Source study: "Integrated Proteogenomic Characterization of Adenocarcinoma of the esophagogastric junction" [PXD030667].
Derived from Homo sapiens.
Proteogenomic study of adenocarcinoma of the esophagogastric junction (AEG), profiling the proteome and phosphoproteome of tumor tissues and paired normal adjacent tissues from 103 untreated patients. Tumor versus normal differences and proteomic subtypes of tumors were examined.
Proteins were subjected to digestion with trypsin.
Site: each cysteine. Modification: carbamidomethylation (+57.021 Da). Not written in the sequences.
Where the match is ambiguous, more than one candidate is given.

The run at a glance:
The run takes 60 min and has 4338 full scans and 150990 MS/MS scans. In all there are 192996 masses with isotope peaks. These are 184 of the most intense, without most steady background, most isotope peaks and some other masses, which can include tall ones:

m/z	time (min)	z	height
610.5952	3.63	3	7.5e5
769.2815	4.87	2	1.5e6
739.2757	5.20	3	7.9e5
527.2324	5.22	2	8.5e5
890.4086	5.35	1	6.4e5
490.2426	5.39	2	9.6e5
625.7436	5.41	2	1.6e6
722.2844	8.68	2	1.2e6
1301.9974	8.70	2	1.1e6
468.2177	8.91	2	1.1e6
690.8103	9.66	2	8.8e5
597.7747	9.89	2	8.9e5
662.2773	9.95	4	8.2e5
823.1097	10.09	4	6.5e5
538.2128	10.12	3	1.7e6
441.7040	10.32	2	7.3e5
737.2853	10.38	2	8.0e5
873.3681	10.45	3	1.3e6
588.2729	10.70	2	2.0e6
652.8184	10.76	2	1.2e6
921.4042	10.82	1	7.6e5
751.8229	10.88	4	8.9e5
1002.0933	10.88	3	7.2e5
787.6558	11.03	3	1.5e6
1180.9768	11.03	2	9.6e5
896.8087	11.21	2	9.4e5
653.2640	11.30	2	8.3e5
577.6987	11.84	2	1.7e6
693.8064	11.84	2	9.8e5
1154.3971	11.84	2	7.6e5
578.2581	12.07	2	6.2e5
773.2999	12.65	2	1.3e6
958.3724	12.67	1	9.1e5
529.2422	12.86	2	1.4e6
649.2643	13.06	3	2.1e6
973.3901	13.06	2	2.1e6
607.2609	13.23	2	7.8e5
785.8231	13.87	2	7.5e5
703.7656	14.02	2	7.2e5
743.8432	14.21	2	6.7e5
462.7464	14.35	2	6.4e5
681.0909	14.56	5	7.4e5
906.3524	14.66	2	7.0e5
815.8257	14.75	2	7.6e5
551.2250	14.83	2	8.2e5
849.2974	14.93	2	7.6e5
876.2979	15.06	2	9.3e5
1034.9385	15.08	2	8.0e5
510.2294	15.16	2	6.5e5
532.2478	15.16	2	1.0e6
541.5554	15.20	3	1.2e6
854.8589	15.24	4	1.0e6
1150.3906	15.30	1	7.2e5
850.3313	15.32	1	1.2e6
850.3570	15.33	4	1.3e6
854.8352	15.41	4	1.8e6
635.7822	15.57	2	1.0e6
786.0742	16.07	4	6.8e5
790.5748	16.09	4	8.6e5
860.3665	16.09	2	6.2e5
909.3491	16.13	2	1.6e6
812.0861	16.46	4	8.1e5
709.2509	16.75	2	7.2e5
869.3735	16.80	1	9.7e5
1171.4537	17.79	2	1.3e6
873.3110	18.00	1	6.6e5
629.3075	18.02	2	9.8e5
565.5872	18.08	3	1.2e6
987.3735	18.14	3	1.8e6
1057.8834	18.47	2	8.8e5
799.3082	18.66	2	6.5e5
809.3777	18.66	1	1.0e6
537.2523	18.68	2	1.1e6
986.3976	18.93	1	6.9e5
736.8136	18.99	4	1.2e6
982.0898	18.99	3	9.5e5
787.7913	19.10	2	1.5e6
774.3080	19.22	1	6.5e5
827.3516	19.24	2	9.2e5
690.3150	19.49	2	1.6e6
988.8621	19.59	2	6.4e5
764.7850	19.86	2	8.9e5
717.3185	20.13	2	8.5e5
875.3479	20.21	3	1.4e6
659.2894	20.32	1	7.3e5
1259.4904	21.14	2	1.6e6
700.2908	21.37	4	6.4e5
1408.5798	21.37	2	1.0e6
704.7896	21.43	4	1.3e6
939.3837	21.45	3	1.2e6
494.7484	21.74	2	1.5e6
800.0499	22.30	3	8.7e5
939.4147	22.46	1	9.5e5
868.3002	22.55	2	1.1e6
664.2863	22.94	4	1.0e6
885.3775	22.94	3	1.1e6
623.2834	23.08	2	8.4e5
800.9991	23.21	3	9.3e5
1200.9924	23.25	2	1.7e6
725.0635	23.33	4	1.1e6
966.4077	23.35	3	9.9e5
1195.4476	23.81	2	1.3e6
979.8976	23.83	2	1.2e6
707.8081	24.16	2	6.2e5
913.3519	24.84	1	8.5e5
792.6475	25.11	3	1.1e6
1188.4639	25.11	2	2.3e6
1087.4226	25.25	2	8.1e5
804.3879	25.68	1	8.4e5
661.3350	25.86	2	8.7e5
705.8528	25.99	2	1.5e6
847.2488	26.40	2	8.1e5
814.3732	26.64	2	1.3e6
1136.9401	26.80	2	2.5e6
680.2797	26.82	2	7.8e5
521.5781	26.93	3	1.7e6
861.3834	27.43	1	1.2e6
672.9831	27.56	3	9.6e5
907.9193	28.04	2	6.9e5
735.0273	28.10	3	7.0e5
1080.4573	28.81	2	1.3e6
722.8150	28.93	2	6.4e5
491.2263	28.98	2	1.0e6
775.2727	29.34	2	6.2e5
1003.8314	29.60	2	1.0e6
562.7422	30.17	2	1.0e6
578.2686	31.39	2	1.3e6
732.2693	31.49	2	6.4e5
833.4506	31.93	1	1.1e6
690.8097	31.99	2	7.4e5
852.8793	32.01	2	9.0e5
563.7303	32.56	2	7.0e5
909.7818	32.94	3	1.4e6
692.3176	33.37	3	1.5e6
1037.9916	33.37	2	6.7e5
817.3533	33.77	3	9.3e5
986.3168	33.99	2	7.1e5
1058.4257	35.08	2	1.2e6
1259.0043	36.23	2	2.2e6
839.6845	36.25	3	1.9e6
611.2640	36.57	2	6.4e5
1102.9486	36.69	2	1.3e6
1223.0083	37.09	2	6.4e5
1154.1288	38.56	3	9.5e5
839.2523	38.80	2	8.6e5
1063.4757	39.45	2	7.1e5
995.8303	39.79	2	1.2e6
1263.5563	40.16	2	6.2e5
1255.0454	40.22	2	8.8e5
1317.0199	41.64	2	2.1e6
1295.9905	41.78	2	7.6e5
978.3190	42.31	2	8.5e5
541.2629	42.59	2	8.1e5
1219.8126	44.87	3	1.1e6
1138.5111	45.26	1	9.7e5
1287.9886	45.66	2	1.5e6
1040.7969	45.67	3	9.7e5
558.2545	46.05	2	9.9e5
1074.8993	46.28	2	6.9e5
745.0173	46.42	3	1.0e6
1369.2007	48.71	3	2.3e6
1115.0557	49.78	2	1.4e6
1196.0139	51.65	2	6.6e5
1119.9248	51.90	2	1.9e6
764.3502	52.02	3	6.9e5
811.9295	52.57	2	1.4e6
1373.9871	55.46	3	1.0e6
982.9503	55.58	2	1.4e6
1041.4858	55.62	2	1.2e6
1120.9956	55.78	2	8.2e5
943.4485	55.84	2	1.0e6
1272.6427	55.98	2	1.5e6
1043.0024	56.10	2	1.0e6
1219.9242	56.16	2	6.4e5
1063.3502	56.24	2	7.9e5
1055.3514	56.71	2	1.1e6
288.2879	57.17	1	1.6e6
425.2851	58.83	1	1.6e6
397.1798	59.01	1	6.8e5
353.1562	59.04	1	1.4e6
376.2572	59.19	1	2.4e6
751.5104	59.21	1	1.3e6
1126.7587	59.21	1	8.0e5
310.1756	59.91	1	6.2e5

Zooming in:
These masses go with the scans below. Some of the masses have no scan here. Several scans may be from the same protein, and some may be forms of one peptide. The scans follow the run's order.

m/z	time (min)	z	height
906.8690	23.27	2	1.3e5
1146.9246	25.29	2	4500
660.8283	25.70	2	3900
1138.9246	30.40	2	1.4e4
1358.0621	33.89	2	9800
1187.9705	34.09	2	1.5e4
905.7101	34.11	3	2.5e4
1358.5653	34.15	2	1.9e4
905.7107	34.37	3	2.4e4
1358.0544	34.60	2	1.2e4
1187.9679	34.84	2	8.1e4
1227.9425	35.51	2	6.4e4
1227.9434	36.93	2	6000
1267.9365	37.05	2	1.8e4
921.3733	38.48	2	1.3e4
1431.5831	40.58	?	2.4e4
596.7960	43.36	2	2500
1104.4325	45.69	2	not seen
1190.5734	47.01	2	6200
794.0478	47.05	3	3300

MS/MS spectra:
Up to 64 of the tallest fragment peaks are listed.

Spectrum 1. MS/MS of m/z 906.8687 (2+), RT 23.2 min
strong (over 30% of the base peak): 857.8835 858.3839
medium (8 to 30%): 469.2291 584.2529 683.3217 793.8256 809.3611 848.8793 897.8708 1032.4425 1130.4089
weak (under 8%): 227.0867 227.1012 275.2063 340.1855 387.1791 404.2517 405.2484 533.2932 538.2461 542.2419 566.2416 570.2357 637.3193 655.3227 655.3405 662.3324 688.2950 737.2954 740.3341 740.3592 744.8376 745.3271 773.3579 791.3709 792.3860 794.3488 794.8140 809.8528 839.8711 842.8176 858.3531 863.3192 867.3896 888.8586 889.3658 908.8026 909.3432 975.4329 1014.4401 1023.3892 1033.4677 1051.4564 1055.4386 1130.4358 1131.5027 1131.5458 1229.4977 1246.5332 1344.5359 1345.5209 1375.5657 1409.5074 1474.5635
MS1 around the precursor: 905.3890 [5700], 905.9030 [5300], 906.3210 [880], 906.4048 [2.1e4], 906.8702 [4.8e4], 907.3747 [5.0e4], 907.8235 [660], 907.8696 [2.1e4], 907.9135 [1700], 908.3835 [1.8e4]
Call: unknown

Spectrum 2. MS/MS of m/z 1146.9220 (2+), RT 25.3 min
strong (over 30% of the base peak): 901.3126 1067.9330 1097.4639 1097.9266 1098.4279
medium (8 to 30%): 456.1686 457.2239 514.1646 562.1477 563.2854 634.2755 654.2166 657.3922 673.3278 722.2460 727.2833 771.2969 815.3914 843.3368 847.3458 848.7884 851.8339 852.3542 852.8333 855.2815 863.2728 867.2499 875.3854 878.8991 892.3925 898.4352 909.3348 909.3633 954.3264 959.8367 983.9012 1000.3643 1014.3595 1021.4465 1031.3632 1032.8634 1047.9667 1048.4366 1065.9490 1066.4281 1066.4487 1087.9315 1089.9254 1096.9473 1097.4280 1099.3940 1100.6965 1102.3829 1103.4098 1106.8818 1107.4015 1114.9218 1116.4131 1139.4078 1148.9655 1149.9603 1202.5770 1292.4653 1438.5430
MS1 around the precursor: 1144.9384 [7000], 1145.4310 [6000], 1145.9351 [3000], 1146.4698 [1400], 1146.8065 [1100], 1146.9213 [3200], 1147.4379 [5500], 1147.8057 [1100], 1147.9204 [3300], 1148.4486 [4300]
Call: TEFDSCDQYSM[+15.9949]AAEKDS[+79.9663]GR (0.90)
Protein: Brefeldin A-inhibited guanine nucleotide-exchange protein 3 (ARFGEF3, Q5TH69)
Ion assignments:
514.1646: y4
771.2969: y6
1438.5430: y12
855.2815: b7
1031.3632: b17(2+)
673.3278: y6-H3PO4
815.3914: y8-H3PO4
848.7884: y14-NH3(2+)
851.8339: y15-H3PO4(2+)
909.3633: y16-H3PO4(2+)
722.2460: b6-H2O
1097.9266: precursor-H3PO4(2+)
1114.9218: precursor-CH4SO(2+)
1098.4279: precursor-H3PO4(2+)+i

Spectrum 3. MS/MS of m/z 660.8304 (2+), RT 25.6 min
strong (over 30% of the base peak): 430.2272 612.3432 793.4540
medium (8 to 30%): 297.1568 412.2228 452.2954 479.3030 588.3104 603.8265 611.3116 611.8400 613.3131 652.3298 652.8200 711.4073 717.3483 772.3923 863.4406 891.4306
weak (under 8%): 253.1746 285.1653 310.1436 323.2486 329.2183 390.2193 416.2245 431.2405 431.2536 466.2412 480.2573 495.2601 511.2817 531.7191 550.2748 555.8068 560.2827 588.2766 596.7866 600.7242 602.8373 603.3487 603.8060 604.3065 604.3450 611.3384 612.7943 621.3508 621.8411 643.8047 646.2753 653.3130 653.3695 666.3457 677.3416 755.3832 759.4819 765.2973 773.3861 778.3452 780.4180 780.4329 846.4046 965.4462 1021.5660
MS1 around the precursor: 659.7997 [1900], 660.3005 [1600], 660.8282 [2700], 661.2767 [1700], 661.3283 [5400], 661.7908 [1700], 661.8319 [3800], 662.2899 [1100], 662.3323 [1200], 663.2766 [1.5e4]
Call: NSLKS[+79.9663]PAIPEGK (0.90)
Protein: Brefeldin A-inhibited guanine nucleotide-exchange protein 3 (ARFGEF3, Q5TH69)
Ion assignments:
430.2272: y4
603.8060: y11(2+)
778.3452: b7
891.4306: b8
780.4180: y8-H3PO4
297.1568: b3-H2O
793.4540: b8-H3PO4
611.8400: precursor-H3PO4(2+)
329.2183: int(SLK)

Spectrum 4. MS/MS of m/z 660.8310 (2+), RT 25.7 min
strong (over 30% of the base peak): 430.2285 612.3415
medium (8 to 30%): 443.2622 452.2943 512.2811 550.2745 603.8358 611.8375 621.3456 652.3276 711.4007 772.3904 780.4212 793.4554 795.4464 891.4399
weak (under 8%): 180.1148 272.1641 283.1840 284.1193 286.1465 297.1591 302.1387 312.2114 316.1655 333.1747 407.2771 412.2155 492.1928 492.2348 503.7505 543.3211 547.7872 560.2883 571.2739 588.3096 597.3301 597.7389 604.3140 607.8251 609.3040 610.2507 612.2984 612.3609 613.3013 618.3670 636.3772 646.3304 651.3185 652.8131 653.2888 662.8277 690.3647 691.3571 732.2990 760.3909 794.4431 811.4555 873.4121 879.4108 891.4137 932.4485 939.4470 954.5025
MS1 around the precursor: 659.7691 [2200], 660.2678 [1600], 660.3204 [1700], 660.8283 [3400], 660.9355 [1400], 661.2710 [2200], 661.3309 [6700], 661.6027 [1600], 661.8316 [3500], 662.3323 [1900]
Call: NSLKS[+79.9663]PAIPEGK (0.99)
Protein: Brefeldin A-inhibited guanine nucleotide-exchange protein 3 (ARFGEF3, Q5TH69)
Ion assignments:
333.1747: y3
430.2285: y4
543.3211: y5
711.4007: y7
503.7505: y9(2+)
560.2883: y10(2+)
443.2622: b4
610.2507: b5
891.4399: b8
412.2155: y4-H2O
597.3301: y6-NH3
780.4212: y8-H3PO4
297.1591: b3-H2O
512.2811: b5-H3PO4
793.4554: b8-H3PO4
873.4121: b8-H2O
611.8375: precursor-H3PO4(2+)
652.3276: precursor-NH3(2+)

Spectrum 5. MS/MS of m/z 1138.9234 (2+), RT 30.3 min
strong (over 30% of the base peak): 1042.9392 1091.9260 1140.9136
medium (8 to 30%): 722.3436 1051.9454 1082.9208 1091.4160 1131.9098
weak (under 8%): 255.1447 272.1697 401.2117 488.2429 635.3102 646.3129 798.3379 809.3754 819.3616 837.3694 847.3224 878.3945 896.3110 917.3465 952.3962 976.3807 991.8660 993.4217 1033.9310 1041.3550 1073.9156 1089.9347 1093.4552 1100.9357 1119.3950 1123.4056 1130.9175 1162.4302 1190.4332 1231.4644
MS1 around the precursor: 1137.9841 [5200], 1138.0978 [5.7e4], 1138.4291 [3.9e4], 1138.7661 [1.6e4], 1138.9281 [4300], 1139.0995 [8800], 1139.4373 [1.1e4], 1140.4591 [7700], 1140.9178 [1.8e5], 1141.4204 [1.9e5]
Call: TEFDSCDQYSMAAEKDS[+79.9663]GR (0.35); alternatively TEFDSCDQYS[+79.9663]MAAEKDSGR (0.15); alternatively T[+79.9663]EFDSCDQYSMAAEKDSGR (0.05); alternatively another sequence or form (0.45)
Protein: Brefeldin A-inhibited guanine nucleotide-exchange protein 3 (ARFGEF3, Q5TH69), if the peptide is right
Ion assignments (top candidate):
1089.9347: precursor-H3PO4(2+)

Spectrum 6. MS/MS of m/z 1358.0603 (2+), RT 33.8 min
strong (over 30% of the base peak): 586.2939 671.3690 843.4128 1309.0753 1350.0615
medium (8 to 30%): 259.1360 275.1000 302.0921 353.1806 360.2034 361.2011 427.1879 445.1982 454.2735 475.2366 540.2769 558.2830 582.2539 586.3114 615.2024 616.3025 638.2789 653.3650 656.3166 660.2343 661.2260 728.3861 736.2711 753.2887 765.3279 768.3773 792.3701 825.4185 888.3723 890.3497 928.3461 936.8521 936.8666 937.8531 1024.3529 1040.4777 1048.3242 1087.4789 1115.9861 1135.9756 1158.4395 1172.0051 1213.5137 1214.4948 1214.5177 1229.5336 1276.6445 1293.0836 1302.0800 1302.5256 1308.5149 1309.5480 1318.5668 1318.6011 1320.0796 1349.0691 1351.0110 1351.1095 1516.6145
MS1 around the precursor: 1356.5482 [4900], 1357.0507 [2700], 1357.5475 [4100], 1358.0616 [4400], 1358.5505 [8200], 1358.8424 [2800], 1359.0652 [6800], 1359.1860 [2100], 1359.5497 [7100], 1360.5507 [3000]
Call: ATGSAGLLGDPECEGSPPEHS[+79.9663]PEQGR (0.90)
Protein: Brefeldin A-inhibited guanine nucleotide-exchange protein 3 (ARFGEF3, Q5TH69)
Ion assignments:
360.2034: y3
586.2939: y5
753.2887: y6
890.3497: y7
1213.5137: y10
936.8666: y16(2+)
1135.9756: y20(2+)
445.1982: b6
558.2830: b7
671.3690: b8
728.3861: b9
843.4128: b10
1229.5336: b13
736.2711: y6-NH3
792.3701: y7-H3PO4
928.3461: y16-NH3(2+)
427.1879: b6-H2O
540.2769: b7-H2O
653.3650: b8-H2O
825.4185: b10-H2O
1309.0753: precursor-H3PO4(2+)
1349.0691: precursor-H2O(2+)

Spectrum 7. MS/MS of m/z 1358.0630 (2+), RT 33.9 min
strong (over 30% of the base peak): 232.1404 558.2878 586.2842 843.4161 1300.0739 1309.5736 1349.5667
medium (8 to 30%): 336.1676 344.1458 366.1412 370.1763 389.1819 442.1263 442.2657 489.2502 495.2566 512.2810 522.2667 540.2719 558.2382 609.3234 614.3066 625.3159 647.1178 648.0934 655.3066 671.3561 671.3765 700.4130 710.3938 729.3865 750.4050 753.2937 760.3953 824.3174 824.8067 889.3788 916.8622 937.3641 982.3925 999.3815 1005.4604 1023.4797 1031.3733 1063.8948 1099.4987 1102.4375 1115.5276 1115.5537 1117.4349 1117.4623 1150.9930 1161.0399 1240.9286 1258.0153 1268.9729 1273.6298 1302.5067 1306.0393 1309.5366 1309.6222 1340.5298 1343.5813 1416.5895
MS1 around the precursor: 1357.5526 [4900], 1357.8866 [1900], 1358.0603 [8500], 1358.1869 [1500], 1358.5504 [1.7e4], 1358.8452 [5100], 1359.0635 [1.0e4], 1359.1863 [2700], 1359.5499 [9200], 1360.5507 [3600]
Same precursor as scan 6 and at about the same time. Recurring here: that scan's b7, b8, b10, y5 and y6.
Call: ATGSAGLLGDPECEGSPPEHS[+79.9663]PEQGR (0.90)
Protein: Brefeldin A-inhibited guanine nucleotide-exchange protein 3 (ARFGEF3, Q5TH69)
Ion assignments:
232.1404: y2
489.2502: y4
586.2842: y5
753.2937: y6
558.2878: b7
671.3765: b8
843.4161: b10
655.3066: y6-H3PO4
1115.5276: y10-H3PO4
1340.5298: y12-NH3
1150.9930: y22-H3PO4(2+)
370.1763: b5-H2O
540.2719: b7-H2O
710.3938: b9-H2O
1349.5667: precursor-NH3(2+)

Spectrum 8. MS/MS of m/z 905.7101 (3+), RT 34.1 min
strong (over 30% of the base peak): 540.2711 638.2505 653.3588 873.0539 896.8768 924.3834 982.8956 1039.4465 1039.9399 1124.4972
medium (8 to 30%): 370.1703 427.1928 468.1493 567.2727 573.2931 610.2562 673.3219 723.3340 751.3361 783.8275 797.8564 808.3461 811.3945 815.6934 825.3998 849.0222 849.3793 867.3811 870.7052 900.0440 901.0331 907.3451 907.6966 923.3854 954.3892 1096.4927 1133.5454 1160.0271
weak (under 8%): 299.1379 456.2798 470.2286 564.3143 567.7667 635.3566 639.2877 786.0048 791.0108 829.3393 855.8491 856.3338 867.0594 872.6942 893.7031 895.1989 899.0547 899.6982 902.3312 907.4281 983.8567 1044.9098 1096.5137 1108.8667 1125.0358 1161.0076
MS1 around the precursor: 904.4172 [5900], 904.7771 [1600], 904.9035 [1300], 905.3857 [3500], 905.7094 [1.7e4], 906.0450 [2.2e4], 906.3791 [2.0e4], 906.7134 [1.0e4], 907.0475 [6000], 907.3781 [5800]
Call: AT[+79.9663]GSAGLLGDPECEGSPPEHSPEQGR (0.55); alternatively ATGS[+79.9663]AGLLGDPECEGSPPEHSPEQGR (0.35)
Protein: Brefeldin A-inhibited guanine nucleotide-exchange protein 3 (ARFGEF3, Q5TH69)
Ion assignments (top candidate):
673.3219: y6
1133.5454: y10
567.2727: y10(2+)
639.2877: y12(2+)
783.8275: y14(2+)
896.8768: y16(2+)
954.3892: y17(2+)
982.8956: y18(2+)
1039.4465: y19(2+)
1124.4972: y21(2+)
1160.0271: y22(2+)
468.1493: b5
638.2505: b7
751.3361: b8
808.3461: b9
923.3854: b10
299.1379: b4-H3PO4
370.1703: b5-H3PO4
427.1928: b6-H3PO4
540.2711: b7-H3PO4
653.3588: b8-H3PO4
825.3998: b10-H3PO4
610.2562: a7
873.0539: precursor-H3PO4(3+)
899.6982: precursor-H2O(3+)
900.0440: precursor-NH3(3+)
1039.9399: y19(2+)+i

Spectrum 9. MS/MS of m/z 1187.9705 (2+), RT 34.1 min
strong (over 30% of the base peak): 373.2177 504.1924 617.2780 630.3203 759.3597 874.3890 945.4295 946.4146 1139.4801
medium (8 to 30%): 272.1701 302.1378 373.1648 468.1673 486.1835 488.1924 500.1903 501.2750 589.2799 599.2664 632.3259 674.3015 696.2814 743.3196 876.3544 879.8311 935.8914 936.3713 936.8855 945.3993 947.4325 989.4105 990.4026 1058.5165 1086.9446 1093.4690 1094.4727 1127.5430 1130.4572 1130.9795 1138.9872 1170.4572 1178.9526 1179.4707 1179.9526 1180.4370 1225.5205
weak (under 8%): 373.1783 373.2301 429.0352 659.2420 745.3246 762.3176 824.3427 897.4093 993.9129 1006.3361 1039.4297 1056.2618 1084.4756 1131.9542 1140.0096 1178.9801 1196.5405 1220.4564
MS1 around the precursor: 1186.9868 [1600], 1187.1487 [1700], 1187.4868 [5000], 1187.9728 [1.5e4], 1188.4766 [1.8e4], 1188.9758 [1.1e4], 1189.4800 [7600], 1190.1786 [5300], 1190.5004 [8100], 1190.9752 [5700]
Call: SDVSDIGSDNCS[+79.9663]LADEEQTPR (0.98)
Protein: Brefeldin A-inhibited guanine nucleotide-exchange protein 3 (ARFGEF3, Q5TH69)
Ion assignments:
272.1701: y2
373.2177: y3
501.2750: y4
630.3203: y5
759.3597: y6
874.3890: y7
945.4295: y8
1058.5165: y9
1225.5205: y10
879.8311: y15(2+)
936.3713: y16(2+)
1086.9446: y19(2+)
302.1378: b3
504.1924: b5
617.2780: b6
674.3015: b7
876.3544: b9
990.4026: b10
1127.5430: y10-H3PO4
486.1835: b5-H2O
599.2664: b6-H2O
743.3196: b8-H2O
589.2799: a6
1138.9872: precursor-H3PO4(2+)
1178.9526: precursor-H2O(2+)
1179.4707: precursor-NH3(2+)
1139.4801: precursor-H3PO4(2+)+i

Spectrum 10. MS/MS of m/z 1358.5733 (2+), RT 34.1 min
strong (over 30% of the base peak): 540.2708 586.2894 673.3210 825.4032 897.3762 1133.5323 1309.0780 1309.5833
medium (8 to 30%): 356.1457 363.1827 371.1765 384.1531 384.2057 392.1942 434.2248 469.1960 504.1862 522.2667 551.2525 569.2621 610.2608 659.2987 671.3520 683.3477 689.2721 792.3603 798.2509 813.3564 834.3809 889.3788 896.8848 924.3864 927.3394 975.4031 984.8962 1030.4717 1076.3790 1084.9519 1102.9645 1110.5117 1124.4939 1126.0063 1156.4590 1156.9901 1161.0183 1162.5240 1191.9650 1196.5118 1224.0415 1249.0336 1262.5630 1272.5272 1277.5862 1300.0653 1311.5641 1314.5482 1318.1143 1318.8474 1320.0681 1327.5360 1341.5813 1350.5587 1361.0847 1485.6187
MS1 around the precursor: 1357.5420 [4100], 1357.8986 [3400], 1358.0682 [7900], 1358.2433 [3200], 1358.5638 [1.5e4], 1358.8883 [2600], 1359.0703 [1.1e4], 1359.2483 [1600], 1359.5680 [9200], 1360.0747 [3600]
Call: ATGS[+79.9663]AGLLGDPECEGSPPEHSPEQGR via the M+1 peak (0.65); alternatively AT[+79.9663]GSAGLLGDPECEGSPPEHSPEQGR via the M+1 peak (0.25)
Protein: Brefeldin A-inhibited guanine nucleotide-exchange protein 3 (ARFGEF3, Q5TH69)
Ion assignments (top candidate):
586.2894: y5
673.3210: y6
1133.5323: y10
1277.5862: y12
896.8848: y16(2+)
1124.4939: y21(2+)
569.2621: y5-NH3
792.3603: y7-H2O
540.2708: b7-H3PO4
825.4032: b10-H3PO4
1309.0780: precursor-H3PO4(2+)
1309.5833: precursor-H3PO4(2+)+i

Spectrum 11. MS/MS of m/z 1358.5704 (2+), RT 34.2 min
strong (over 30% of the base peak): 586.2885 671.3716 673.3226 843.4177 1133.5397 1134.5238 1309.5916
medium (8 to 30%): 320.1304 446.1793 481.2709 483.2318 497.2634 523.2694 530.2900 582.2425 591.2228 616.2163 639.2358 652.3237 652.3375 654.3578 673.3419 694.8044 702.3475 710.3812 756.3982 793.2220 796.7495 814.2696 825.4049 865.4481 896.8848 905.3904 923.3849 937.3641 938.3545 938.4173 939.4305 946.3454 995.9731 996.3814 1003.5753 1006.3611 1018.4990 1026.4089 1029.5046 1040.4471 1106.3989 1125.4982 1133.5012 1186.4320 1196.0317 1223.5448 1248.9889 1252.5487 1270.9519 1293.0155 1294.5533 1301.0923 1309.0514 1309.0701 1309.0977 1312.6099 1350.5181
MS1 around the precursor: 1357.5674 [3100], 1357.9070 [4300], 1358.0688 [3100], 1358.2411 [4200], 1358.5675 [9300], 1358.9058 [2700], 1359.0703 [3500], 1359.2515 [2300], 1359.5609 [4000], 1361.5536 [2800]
Call: ATGSAGLLGDPECEGS[+79.9663]PPEHSPEQGR via the M+1 peak (0.50); alternatively ATGS[+79.9663]AGLLGDPECEGSPPEHSPEQGR via the M+1 peak (0.25); alternatively AT[+79.9663]GSAGLLGDPECEGSPPEHSPEQGR via the M+1 peak (0.10); alternatively another sequence or form (0.15)
Protein: Brefeldin A-inhibited guanine nucleotide-exchange protein 3 (ARFGEF3, Q5TH69)
Ion assignments (top candidate):
586.2885: y5
673.3226: y6
939.4305: y8
1133.5397: y10
671.3716: b8
843.4177: b10
694.8044: y13-H3PO4(2+)
710.3812: b9-H2O
825.4049: b10-H2O
1309.0701: precursor-H3PO4(2+)

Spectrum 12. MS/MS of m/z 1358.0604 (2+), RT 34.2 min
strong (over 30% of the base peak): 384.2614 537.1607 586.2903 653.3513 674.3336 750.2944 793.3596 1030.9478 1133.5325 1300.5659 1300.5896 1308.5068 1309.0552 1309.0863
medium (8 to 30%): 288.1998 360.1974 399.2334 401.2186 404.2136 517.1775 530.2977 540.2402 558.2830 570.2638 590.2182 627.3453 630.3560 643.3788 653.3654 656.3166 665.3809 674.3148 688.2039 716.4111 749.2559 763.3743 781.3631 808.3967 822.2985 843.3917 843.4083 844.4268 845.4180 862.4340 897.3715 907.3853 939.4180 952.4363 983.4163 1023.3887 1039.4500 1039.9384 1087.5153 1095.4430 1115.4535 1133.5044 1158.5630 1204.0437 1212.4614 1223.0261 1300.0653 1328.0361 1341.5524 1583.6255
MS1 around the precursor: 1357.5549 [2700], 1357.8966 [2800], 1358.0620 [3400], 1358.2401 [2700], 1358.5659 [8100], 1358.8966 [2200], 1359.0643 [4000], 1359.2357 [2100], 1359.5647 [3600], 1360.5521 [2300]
Same precursor as scan 6 and at about the same time. A modification may sit on another residue here, which would move the fragments between the two sites. The peaks in common include that scan's b7, b10, y3 and y5.
Call: ATGSAGLLGDPECEGS[+79.9663]PPEHSPEQGR (0.90)
Protein: Brefeldin A-inhibited guanine nucleotide-exchange protein 3 (ARFGEF3, Q5TH69)
Ion assignments:
360.1974: y3
586.2903: y5
939.4180: y8
1133.5325: y10
558.2830: b7
843.4083: b10
793.3596: y7-NH3
1223.0261: y24-H3PO4(2+)
653.3654: b8-H2O
1309.0863: precursor-H3PO4(2+)

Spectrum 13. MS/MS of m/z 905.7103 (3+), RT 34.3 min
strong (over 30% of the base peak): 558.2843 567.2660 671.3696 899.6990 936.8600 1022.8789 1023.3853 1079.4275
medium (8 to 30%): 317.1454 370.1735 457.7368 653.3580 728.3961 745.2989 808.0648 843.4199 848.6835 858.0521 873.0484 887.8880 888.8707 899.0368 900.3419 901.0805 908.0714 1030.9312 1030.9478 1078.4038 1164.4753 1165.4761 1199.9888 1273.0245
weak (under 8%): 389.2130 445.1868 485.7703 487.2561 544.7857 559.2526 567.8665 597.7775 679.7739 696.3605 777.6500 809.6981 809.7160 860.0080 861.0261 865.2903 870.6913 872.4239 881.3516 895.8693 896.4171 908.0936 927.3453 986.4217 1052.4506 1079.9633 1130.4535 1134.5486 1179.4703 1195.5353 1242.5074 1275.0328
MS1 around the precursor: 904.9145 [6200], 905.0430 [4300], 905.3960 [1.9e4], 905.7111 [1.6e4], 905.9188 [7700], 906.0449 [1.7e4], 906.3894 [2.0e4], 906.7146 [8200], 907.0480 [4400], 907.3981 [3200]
The same neutral mass as scan 7, in a different charge state and at about the same time. A modification may sit on another residue here, which would move the fragments between the two sites. Shared peaks include scan 7's b7, b8 and b10.
Call: ATGSAGLLGDPECEGS[+79.9663]PPEHSPEQGR (0.75); alternatively ATGSAGLLGDPECEGSPPEHS[+79.9663]PEQGR (0.15)
Protein: Brefeldin A-inhibited guanine nucleotide-exchange protein 3 (ARFGEF3, Q5TH69)
Ion assignments (top candidate):
567.2660: y10(2+)
936.8600: y16(2+)
1022.8789: y18(2+)
1079.4275: y19(2+)
1164.4753: y21(2+)
1199.9888: y22(2+)
317.1454: b4
558.2843: b7
671.3696: b8
728.3961: b9
843.4199: b10
1242.5074: b24(2+)
887.8880: y16-H3PO4(2+)
370.1735: b5-H2O
653.3580: b8-H2O
873.0484: precursor-H3PO4(3+)
899.6990: precursor-H2O(3+)
1023.3853: y18(2+)+i

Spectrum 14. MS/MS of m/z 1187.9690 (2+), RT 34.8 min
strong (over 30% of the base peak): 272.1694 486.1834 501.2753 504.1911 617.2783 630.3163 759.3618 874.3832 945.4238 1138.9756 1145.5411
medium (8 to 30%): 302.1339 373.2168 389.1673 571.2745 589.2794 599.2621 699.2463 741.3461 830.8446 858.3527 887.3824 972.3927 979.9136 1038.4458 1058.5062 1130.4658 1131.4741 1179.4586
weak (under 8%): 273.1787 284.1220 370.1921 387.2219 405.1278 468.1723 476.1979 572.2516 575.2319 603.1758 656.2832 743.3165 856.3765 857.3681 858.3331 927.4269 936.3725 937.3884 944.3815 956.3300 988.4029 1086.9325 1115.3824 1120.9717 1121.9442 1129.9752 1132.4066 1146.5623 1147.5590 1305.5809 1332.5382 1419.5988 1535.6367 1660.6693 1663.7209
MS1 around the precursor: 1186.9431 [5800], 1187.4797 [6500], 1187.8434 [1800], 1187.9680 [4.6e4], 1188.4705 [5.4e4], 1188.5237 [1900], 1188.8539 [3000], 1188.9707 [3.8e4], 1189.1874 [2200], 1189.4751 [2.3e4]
Same precursor as scan 9. A modification may sit on another residue here, which would move the fragments between the two sites. Shared peaks include that scan's y4, y5, y6, y7, y8, y9, y16(2+) and y19(2+).
Call: SDVSDIGS[+79.9663]DNCSLADEEQTPR (0.99)
Protein: Brefeldin A-inhibited guanine nucleotide-exchange protein 3 (ARFGEF3, Q5TH69)
Ion assignments:
272.1694: y2
373.2168: y3
501.2753: y4
630.3163: y5
759.3618: y6
874.3832: y7
945.4238: y8
1058.5062: y9
1145.5411: y10
1305.5809: y11
1419.5988: y12
936.3725: y16(2+)
1086.9325: y19(2+)
302.1339: b3
389.1673: b4
504.1911: b5
617.2783: b6
956.3300: b9
741.3461: y6-H2O
856.3765: y7-H2O
857.3681: y7-NH3
927.4269: y8-H2O
1660.6693: y15-H3PO4
830.8446: y15-H3PO4(2+)
887.3824: y16-H3PO4(2+)
988.4029: y18-H3PO4(2+)
284.1220: b3-H2O
486.1834: b5-H2O
599.2621: b6-H2O
656.2832: b7-H2O
743.3165: b8-H3PO4
858.3527: b9-H3PO4
972.3927: b10-H3PO4
1132.4066: b11-H3PO4
1332.5382: b13-H3PO4
476.1979: a5
589.2794: a6
1138.9756: precursor-H3PO4(2+)
1179.4586: precursor-NH3(2+)

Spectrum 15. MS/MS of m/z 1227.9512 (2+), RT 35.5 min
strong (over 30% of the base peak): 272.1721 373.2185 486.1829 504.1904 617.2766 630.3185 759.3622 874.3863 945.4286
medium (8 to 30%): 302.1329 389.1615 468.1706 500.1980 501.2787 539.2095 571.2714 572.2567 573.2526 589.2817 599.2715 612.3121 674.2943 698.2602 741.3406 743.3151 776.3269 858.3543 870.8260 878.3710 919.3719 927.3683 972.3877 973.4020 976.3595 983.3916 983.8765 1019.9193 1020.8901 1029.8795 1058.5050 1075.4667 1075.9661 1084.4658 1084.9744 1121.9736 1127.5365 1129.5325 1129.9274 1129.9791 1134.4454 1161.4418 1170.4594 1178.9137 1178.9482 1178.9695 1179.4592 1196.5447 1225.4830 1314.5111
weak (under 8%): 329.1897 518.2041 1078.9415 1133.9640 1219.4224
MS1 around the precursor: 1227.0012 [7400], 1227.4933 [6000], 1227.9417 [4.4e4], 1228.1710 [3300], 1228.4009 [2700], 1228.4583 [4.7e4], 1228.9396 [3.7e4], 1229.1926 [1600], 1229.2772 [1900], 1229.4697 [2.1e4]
Compared with scan 9, this peptide measures about 79.96 Da heavier. Shared peaks include that scan's y2, y3, y4, y5, y6, y7, y8 and y9. Shifted by that mass, divided by the ion's charge: that scan's y16(2+) to 976.3595.
Call: SDVSDIGS[+79.9663]DNCS[+79.9663]LADEEQTPR (0.99)
Protein: Brefeldin A-inhibited guanine nucleotide-exchange protein 3 (ARFGEF3, Q5TH69)
Ion assignments:
272.1721: y2
373.2185: y3
501.2787: y4
630.3185: y5
759.3622: y6
874.3863: y7
945.4286: y8
1058.5050: y9
976.3595: y16(2+)
302.1329: b3
389.1615: b4
504.1904: b5
617.2766: b6
674.2943: b7
612.3121: y5-H2O
741.3406: y6-H2O
1127.5365: y10-H3PO4
870.8260: y15-H3PO4(2+)
927.3683: y16-H3PO4(2+)
486.1829: b5-H2O
599.2715: b6-H2O
743.3151: b8-H3PO4
858.3543: b9-H3PO4
972.3877: b10-H3PO4
589.2817: a6
1178.9695: precursor-H3PO4(2+)
1219.4224: precursor-NH3(2+)

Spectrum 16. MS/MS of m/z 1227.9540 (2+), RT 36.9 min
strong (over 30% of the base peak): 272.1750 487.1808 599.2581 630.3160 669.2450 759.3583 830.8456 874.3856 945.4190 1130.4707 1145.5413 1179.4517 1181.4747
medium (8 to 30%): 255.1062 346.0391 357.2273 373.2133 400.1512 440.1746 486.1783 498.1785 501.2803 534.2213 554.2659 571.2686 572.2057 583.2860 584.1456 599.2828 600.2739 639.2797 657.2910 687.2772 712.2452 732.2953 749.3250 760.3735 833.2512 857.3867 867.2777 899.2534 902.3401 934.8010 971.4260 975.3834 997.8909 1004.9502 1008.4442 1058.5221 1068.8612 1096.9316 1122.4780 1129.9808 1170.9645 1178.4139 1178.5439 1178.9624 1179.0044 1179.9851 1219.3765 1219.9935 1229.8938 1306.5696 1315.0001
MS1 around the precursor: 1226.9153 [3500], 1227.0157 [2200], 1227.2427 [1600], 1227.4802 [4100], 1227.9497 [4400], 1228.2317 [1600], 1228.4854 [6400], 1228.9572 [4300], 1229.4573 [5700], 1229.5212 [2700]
Same precursor as scan 15. A modification may sit on another residue here, which would move the fragments between the two sites. Shared peaks include scan 15's y2, y3, y4, y5, y6, y7, y8 and y9.
Call: S[+79.9663]DVSDIGS[+79.9663]DNCSLADEEQTPR (0.60); alternatively SDVS[+79.9663]DIGS[+79.9663]DNCSLADEEQTPR (0.35)
Protein: Brefeldin A-inhibited guanine nucleotide-exchange protein 3 (ARFGEF3, Q5TH69)
Ion assignments (top candidate):
272.1750: y2
373.2133: y3
501.2803: y4
630.3160: y5
759.3583: y6
874.3856: y7
945.4190: y8
1058.5221: y9
1145.5413: y10
584.1456: b5
830.8456: y15-H3PO4(2+)
486.1783: b5-H3PO4
599.2581: b6-H3PO4
1178.9624: precursor-H3PO4(2+)

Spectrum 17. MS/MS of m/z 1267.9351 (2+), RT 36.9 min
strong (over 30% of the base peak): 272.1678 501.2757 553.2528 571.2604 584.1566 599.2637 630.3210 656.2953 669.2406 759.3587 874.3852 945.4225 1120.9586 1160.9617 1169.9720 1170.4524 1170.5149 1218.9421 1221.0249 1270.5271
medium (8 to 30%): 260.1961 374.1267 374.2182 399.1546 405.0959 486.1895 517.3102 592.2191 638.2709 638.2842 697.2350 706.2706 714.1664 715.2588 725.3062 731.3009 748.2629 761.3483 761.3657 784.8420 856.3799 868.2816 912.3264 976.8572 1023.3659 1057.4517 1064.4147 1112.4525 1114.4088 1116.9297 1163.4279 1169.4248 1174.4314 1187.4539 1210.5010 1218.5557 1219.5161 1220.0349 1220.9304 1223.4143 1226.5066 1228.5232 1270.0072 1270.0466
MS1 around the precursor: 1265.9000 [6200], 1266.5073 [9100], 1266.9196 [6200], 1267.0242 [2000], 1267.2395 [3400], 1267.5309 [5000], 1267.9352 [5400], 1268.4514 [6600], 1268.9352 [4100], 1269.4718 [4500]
Relative to scan 15, the neutral mass is about 79.97 Da heavier. The peaks in common include scan 15's y2, y4, y5, y6, y7 and y8. Moved by the same mass: that scan's b5 to 584.1566, b6 to 697.2350.
Call: S[+79.9663]DVSDIGS[+79.9663]DNCS[+79.9663]LADEEQTPR (0.60); alternatively SDVS[+79.9663]DIGS[+79.9663]DNCS[+79.9663]LADEEQTPR (0.25); alternatively another sequence or form (0.15)
Protein: Brefeldin A-inhibited guanine nucleotide-exchange protein 3 (ARFGEF3, Q5TH69)
Ion assignments (top candidate):
272.1678: y2
501.2757: y4
630.3210: y5
759.3587: y6
874.3852: y7
945.4225: y8
584.1566: b5
697.2350: b6
856.3799: y7-H2O
599.2637: b6-H3PO4
669.2406: a6
1218.9421: precursor-H3PO4(2+)

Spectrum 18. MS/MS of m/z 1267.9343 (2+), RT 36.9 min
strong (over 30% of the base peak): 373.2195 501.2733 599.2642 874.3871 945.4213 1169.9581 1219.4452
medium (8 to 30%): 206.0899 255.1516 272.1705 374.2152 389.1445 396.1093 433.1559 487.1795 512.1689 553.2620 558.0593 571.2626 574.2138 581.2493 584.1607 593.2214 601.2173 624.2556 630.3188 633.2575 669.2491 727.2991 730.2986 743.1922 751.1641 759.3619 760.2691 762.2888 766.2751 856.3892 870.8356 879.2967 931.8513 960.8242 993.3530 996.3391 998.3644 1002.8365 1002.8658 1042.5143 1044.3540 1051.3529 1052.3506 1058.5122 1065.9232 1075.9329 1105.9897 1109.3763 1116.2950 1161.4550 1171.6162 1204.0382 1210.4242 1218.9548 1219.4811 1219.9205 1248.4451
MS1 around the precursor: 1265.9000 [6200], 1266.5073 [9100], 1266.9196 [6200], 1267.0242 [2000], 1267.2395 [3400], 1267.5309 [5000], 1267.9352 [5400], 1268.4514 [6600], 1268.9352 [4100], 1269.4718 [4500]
Relative to scan 15, the neutral mass is about 79.97 Da heavier. Recurring here: that scan's y2, y3, y4, y5, y6, y7, y8 and y9. Shifted by that mass: that scan's b5 to 584.1607.
Call: S[+79.9663]DVSDIGS[+79.9663]DNCS[+79.9663]LADEEQTPR (0.60); alternatively SDVS[+79.9663]DIGS[+79.9663]DNCS[+79.9663]LADEEQTPR (0.35)
Protein: Brefeldin A-inhibited guanine nucleotide-exchange protein 3 (ARFGEF3, Q5TH69)
Ion assignments (top candidate):
272.1705: y2
373.2195: y3
501.2733: y4
630.3188: y5
759.3619: y6
874.3871: y7
945.4213: y8
1058.5122: y9
584.1607: b5
856.3892: y7-H2O
870.8356: y15-H3PO4(2+)
599.2642: b6-H3PO4
1052.3506: b10-H3PO4
1218.9548: precursor-H3PO4(2+)

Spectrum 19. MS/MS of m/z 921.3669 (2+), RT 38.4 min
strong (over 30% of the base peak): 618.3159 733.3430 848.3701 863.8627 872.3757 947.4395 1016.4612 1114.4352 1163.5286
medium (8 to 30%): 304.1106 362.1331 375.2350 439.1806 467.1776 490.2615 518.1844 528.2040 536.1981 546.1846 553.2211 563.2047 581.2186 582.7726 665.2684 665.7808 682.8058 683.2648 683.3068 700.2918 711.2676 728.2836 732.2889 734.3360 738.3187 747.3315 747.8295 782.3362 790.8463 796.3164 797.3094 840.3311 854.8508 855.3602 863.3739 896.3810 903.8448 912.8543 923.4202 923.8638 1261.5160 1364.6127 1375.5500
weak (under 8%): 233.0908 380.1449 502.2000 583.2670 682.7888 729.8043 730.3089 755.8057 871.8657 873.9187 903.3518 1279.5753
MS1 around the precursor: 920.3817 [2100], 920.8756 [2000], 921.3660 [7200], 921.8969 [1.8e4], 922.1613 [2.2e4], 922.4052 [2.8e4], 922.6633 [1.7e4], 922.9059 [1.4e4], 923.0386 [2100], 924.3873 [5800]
Call: YSESNFS[+79.9663]VDDQDLSR (0.99)
Protein: Brefeldin A-inhibited guanine nucleotide-exchange protein 3 (ARFGEF3, Q5TH69)
Ion assignments:
375.2350: y3
490.2615: y4
618.3159: y5
733.3430: y6
848.3701: y7
947.4395: y8
1114.4352: y9
1261.5160: y10
1375.5500: y11
796.3164: y13(2+)
380.1449: b3
467.1776: b4
581.2186: b5
728.2836: b6
1016.4612: y9-H3PO4
1163.5286: y10-H3PO4
1364.6127: y12-H3PO4
682.8058: y12-H3PO4(2+)
747.3315: y13-H3PO4(2+)
790.8463: y14-H3PO4(2+)
233.0908: b2-H2O
362.1331: b3-H2O
563.2047: b5-H2O
711.2676: b6-NH3
797.3094: b7-H3PO4
896.3810: b8-H3PO4
439.1806: a4
553.2211: a5
700.2918: a6
872.3757: precursor-H3PO4(2+)
912.8543: precursor-NH3(2+)
304.1106: int(SES)
683.3068: y12-H3PO4(2+)+i
747.8295: y13-H3PO4(2+)+i

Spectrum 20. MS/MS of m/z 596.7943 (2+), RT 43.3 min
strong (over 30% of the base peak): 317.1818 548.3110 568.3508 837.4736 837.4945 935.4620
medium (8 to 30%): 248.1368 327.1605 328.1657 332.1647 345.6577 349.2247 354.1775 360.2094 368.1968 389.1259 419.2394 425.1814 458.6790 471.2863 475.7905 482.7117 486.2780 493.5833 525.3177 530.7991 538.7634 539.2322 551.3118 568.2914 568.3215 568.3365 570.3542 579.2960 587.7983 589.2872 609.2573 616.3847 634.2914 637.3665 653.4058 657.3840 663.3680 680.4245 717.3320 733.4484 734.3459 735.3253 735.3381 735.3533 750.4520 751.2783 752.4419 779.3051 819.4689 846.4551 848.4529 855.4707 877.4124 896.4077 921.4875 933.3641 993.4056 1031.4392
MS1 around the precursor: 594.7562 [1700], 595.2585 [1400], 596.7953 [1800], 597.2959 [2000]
Call: GSLSLS[+79.9663]PPLNK (0.99)
Protein: Intraflagellar transport protein 22 homolog (IFT22, Q9H7X7)
Ion assignments:
471.2863: y4
568.3508: y5
735.3381: y6
935.4620: y8
568.2914: y10(2+)
551.3118: y5-NH3
637.3665: y6-H3PO4
717.3320: y6-H2O
750.4520: y7-H3PO4
837.4736: y8-H3PO4
419.2394: y8-H3PO4(2+)
475.7905: y9-H3PO4(2+)
327.1605: b4-H2O
587.7983: precursor-H2O(2+)

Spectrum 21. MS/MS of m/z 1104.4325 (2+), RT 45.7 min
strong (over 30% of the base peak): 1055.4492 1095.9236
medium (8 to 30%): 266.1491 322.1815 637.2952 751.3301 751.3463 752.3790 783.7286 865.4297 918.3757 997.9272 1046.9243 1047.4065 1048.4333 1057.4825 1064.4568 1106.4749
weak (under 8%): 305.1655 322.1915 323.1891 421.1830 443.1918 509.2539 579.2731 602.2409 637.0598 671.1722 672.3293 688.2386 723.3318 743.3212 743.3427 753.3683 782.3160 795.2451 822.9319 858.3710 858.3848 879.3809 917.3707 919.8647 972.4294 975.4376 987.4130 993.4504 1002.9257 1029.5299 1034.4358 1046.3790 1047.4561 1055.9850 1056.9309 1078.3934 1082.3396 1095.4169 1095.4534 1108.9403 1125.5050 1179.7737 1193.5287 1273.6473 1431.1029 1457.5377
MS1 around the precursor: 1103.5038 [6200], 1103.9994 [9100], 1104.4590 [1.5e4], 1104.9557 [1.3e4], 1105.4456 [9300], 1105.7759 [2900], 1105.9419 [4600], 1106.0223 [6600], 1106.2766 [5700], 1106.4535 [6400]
Call: DGAEWSRDS[+79.9663]MEINEADFR (0.90)
Protein: Brefeldin A-inhibited guanine nucleotide-exchange protein 3 (ARFGEF3, Q5TH69)
Ion assignments:
322.1915: y2
637.2952: y5
751.3301: y6
993.4504: y8
918.3757: y14(2+)
1046.9243: y17(2+)
917.3707: b8
1457.5377: b12
305.1655: y2-NH3
975.4376: y8-H2O
1106.4749: y9-H2O
1193.5287: y10-H3PO4
997.9272: y17-H3PO4(2+)
1055.4492: precursor-H3PO4(2+)
1095.4169: precursor-H2O(2+)
1095.9236: precursor-NH3(2+)

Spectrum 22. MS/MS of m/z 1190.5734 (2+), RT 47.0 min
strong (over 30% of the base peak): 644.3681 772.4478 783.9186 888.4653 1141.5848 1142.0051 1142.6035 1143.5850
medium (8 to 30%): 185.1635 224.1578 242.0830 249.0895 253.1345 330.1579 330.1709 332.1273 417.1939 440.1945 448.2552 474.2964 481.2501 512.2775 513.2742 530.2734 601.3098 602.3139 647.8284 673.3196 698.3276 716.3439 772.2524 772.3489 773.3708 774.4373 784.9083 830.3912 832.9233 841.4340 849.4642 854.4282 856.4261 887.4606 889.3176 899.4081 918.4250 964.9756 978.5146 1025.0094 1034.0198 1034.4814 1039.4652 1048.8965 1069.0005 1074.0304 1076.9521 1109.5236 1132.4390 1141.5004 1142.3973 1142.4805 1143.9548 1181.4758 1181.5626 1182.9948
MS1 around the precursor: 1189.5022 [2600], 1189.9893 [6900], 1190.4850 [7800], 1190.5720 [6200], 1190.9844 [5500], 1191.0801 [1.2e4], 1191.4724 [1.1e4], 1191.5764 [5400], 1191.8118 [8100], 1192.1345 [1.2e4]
Call: SLESLADGGSAS[+79.9663]PIKDQPVMAVK (0.70); alternatively SLESLADGGS[+79.9663]ASPIKDQPVMAVK (0.30)
Protein: Fanconi anemia group E protein (FANCE, Q9HB96)
Ion assignments (top candidate):
448.2552: y4
644.3681: y6
772.4478: y7
887.4606: y8
832.9233: y16(2+)
330.1709: b3
417.1939: b4
530.2734: b5
601.3098: b6
716.3439: b7
773.3708: b8
830.3912: b9
783.9186: y16-H3PO4(2+)
841.4340: y17-H3PO4(2+)
512.2775: b5-H2O
698.3276: b7-H2O
899.4081: b10-H2O
1141.5848: precursor-H3PO4(2+)
1181.5626: precursor-H2O(2+)

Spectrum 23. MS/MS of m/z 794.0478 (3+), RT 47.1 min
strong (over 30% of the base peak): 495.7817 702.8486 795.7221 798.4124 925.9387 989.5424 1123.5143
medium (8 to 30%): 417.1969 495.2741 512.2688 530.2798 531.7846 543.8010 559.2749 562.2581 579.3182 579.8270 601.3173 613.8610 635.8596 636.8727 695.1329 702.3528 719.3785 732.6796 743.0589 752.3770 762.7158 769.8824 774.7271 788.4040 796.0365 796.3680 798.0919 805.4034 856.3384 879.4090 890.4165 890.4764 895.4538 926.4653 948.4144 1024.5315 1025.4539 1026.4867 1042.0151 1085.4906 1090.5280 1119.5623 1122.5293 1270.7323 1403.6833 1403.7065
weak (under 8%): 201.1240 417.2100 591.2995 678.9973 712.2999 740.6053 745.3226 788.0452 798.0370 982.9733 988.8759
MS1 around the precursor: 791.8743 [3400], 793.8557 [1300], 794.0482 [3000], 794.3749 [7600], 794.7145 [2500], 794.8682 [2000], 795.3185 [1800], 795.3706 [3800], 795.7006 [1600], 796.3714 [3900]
Call: SLESLADGGSAS[+79.9663]PIKDQPVMAVK (0.55); alternatively SLESLADGGS[+79.9663]ASPIKDQPVMAVK (0.05); alternatively another sequence or form (0.40)
Protein: Fanconi anemia group E protein (FANCE, Q9HB96), if the peptide is right
Ion assignments (top candidate):
890.4165: y17(2+)
925.9387: y18(2+)
1090.5280: y21(2+)
201.1240: b2
417.1969: b4
530.2798: b5
601.3173: b6
512.2688: b5-H2O
788.0452: precursor-H2O(3+)

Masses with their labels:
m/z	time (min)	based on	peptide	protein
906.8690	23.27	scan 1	no label	-
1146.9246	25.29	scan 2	TEFDSCDQYSM[+15.9949]AAEKDS[+79.9663]GR	ARFGEF3
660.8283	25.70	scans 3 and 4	NSLKS[+79.9663]PAIPEGK	ARFGEF3
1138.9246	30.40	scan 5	TEFDSCDQYSMAAEKDS[+79.9663]GR (only a guess)	ARFGEF3, if the peptide is right
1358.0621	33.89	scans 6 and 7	ATGSAGLLGDPECEGSPPEHS[+79.9663]PEQGR	ARFGEF3
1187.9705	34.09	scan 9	SDVSDIGSDNCS[+79.9663]LADEEQTPR	ARFGEF3
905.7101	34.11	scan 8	AT[+79.9663]GSAGLLGDPECEGSPPEHSPEQGR (site uncertain)	ARFGEF3
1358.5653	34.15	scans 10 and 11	ATGS[+79.9663]AGLLGDPECEGSPPEHSPEQGR via the M+1 peak (site uncertain)	ARFGEF3
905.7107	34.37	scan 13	ATGSAGLLGDPECEGS[+79.9663]PPEHSPEQGR (site uncertain)	ARFGEF3
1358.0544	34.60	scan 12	ATGSAGLLGDPECEGS[+79.9663]PPEHSPEQGR	ARFGEF3
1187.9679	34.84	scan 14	SDVSDIGS[+79.9663]DNCSLADEEQTPR	ARFGEF3
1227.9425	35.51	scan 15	SDVSDIGS[+79.9663]DNCS[+79.9663]LADEEQTPR	ARFGEF3
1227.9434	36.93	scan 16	S[+79.9663]DVSDIGS[+79.9663]DNCSLADEEQTPR (site uncertain)	ARFGEF3
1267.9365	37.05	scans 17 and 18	S[+79.9663]DVSDIGS[+79.9663]DNCS[+79.9663]LADEEQTPR (site uncertain)	ARFGEF3
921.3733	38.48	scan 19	YSESNFS[+79.9663]VDDQDLSR	ARFGEF3
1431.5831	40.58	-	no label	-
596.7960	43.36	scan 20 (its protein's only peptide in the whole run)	GSLSLS[+79.9663]PPLNK	IFT22 (rests on one peptide)
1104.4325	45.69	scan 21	DGAEWSRDS[+79.9663]MEINEADFR	ARFGEF3
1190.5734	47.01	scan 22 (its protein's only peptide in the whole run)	SLESLADGGSAS[+79.9663]PIKDQPVMAVK (site uncertain)	FANCE (rests on one peptide)
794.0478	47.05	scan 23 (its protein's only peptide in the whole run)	SLESLADGGSAS[+79.9663]PIKDQPVMAVK (uncertain)	FANCE, if the peptide is right (rests on one peptide)

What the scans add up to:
- Scans 2, 3, 4, 6, 7, 8, 9, 10, 11, 12, 13, 14, 15, 16, 17, 18, 19 and 21: 6 peptides of Brefeldin A-inhibited guanine nucleotide-exchange protein 3 (ARFGEF3, Q5TH69). These scans cover residues 463-480, 534-545, 591-645 and 1046-1071 of its 2177 residues. Scan 5 may belong here too.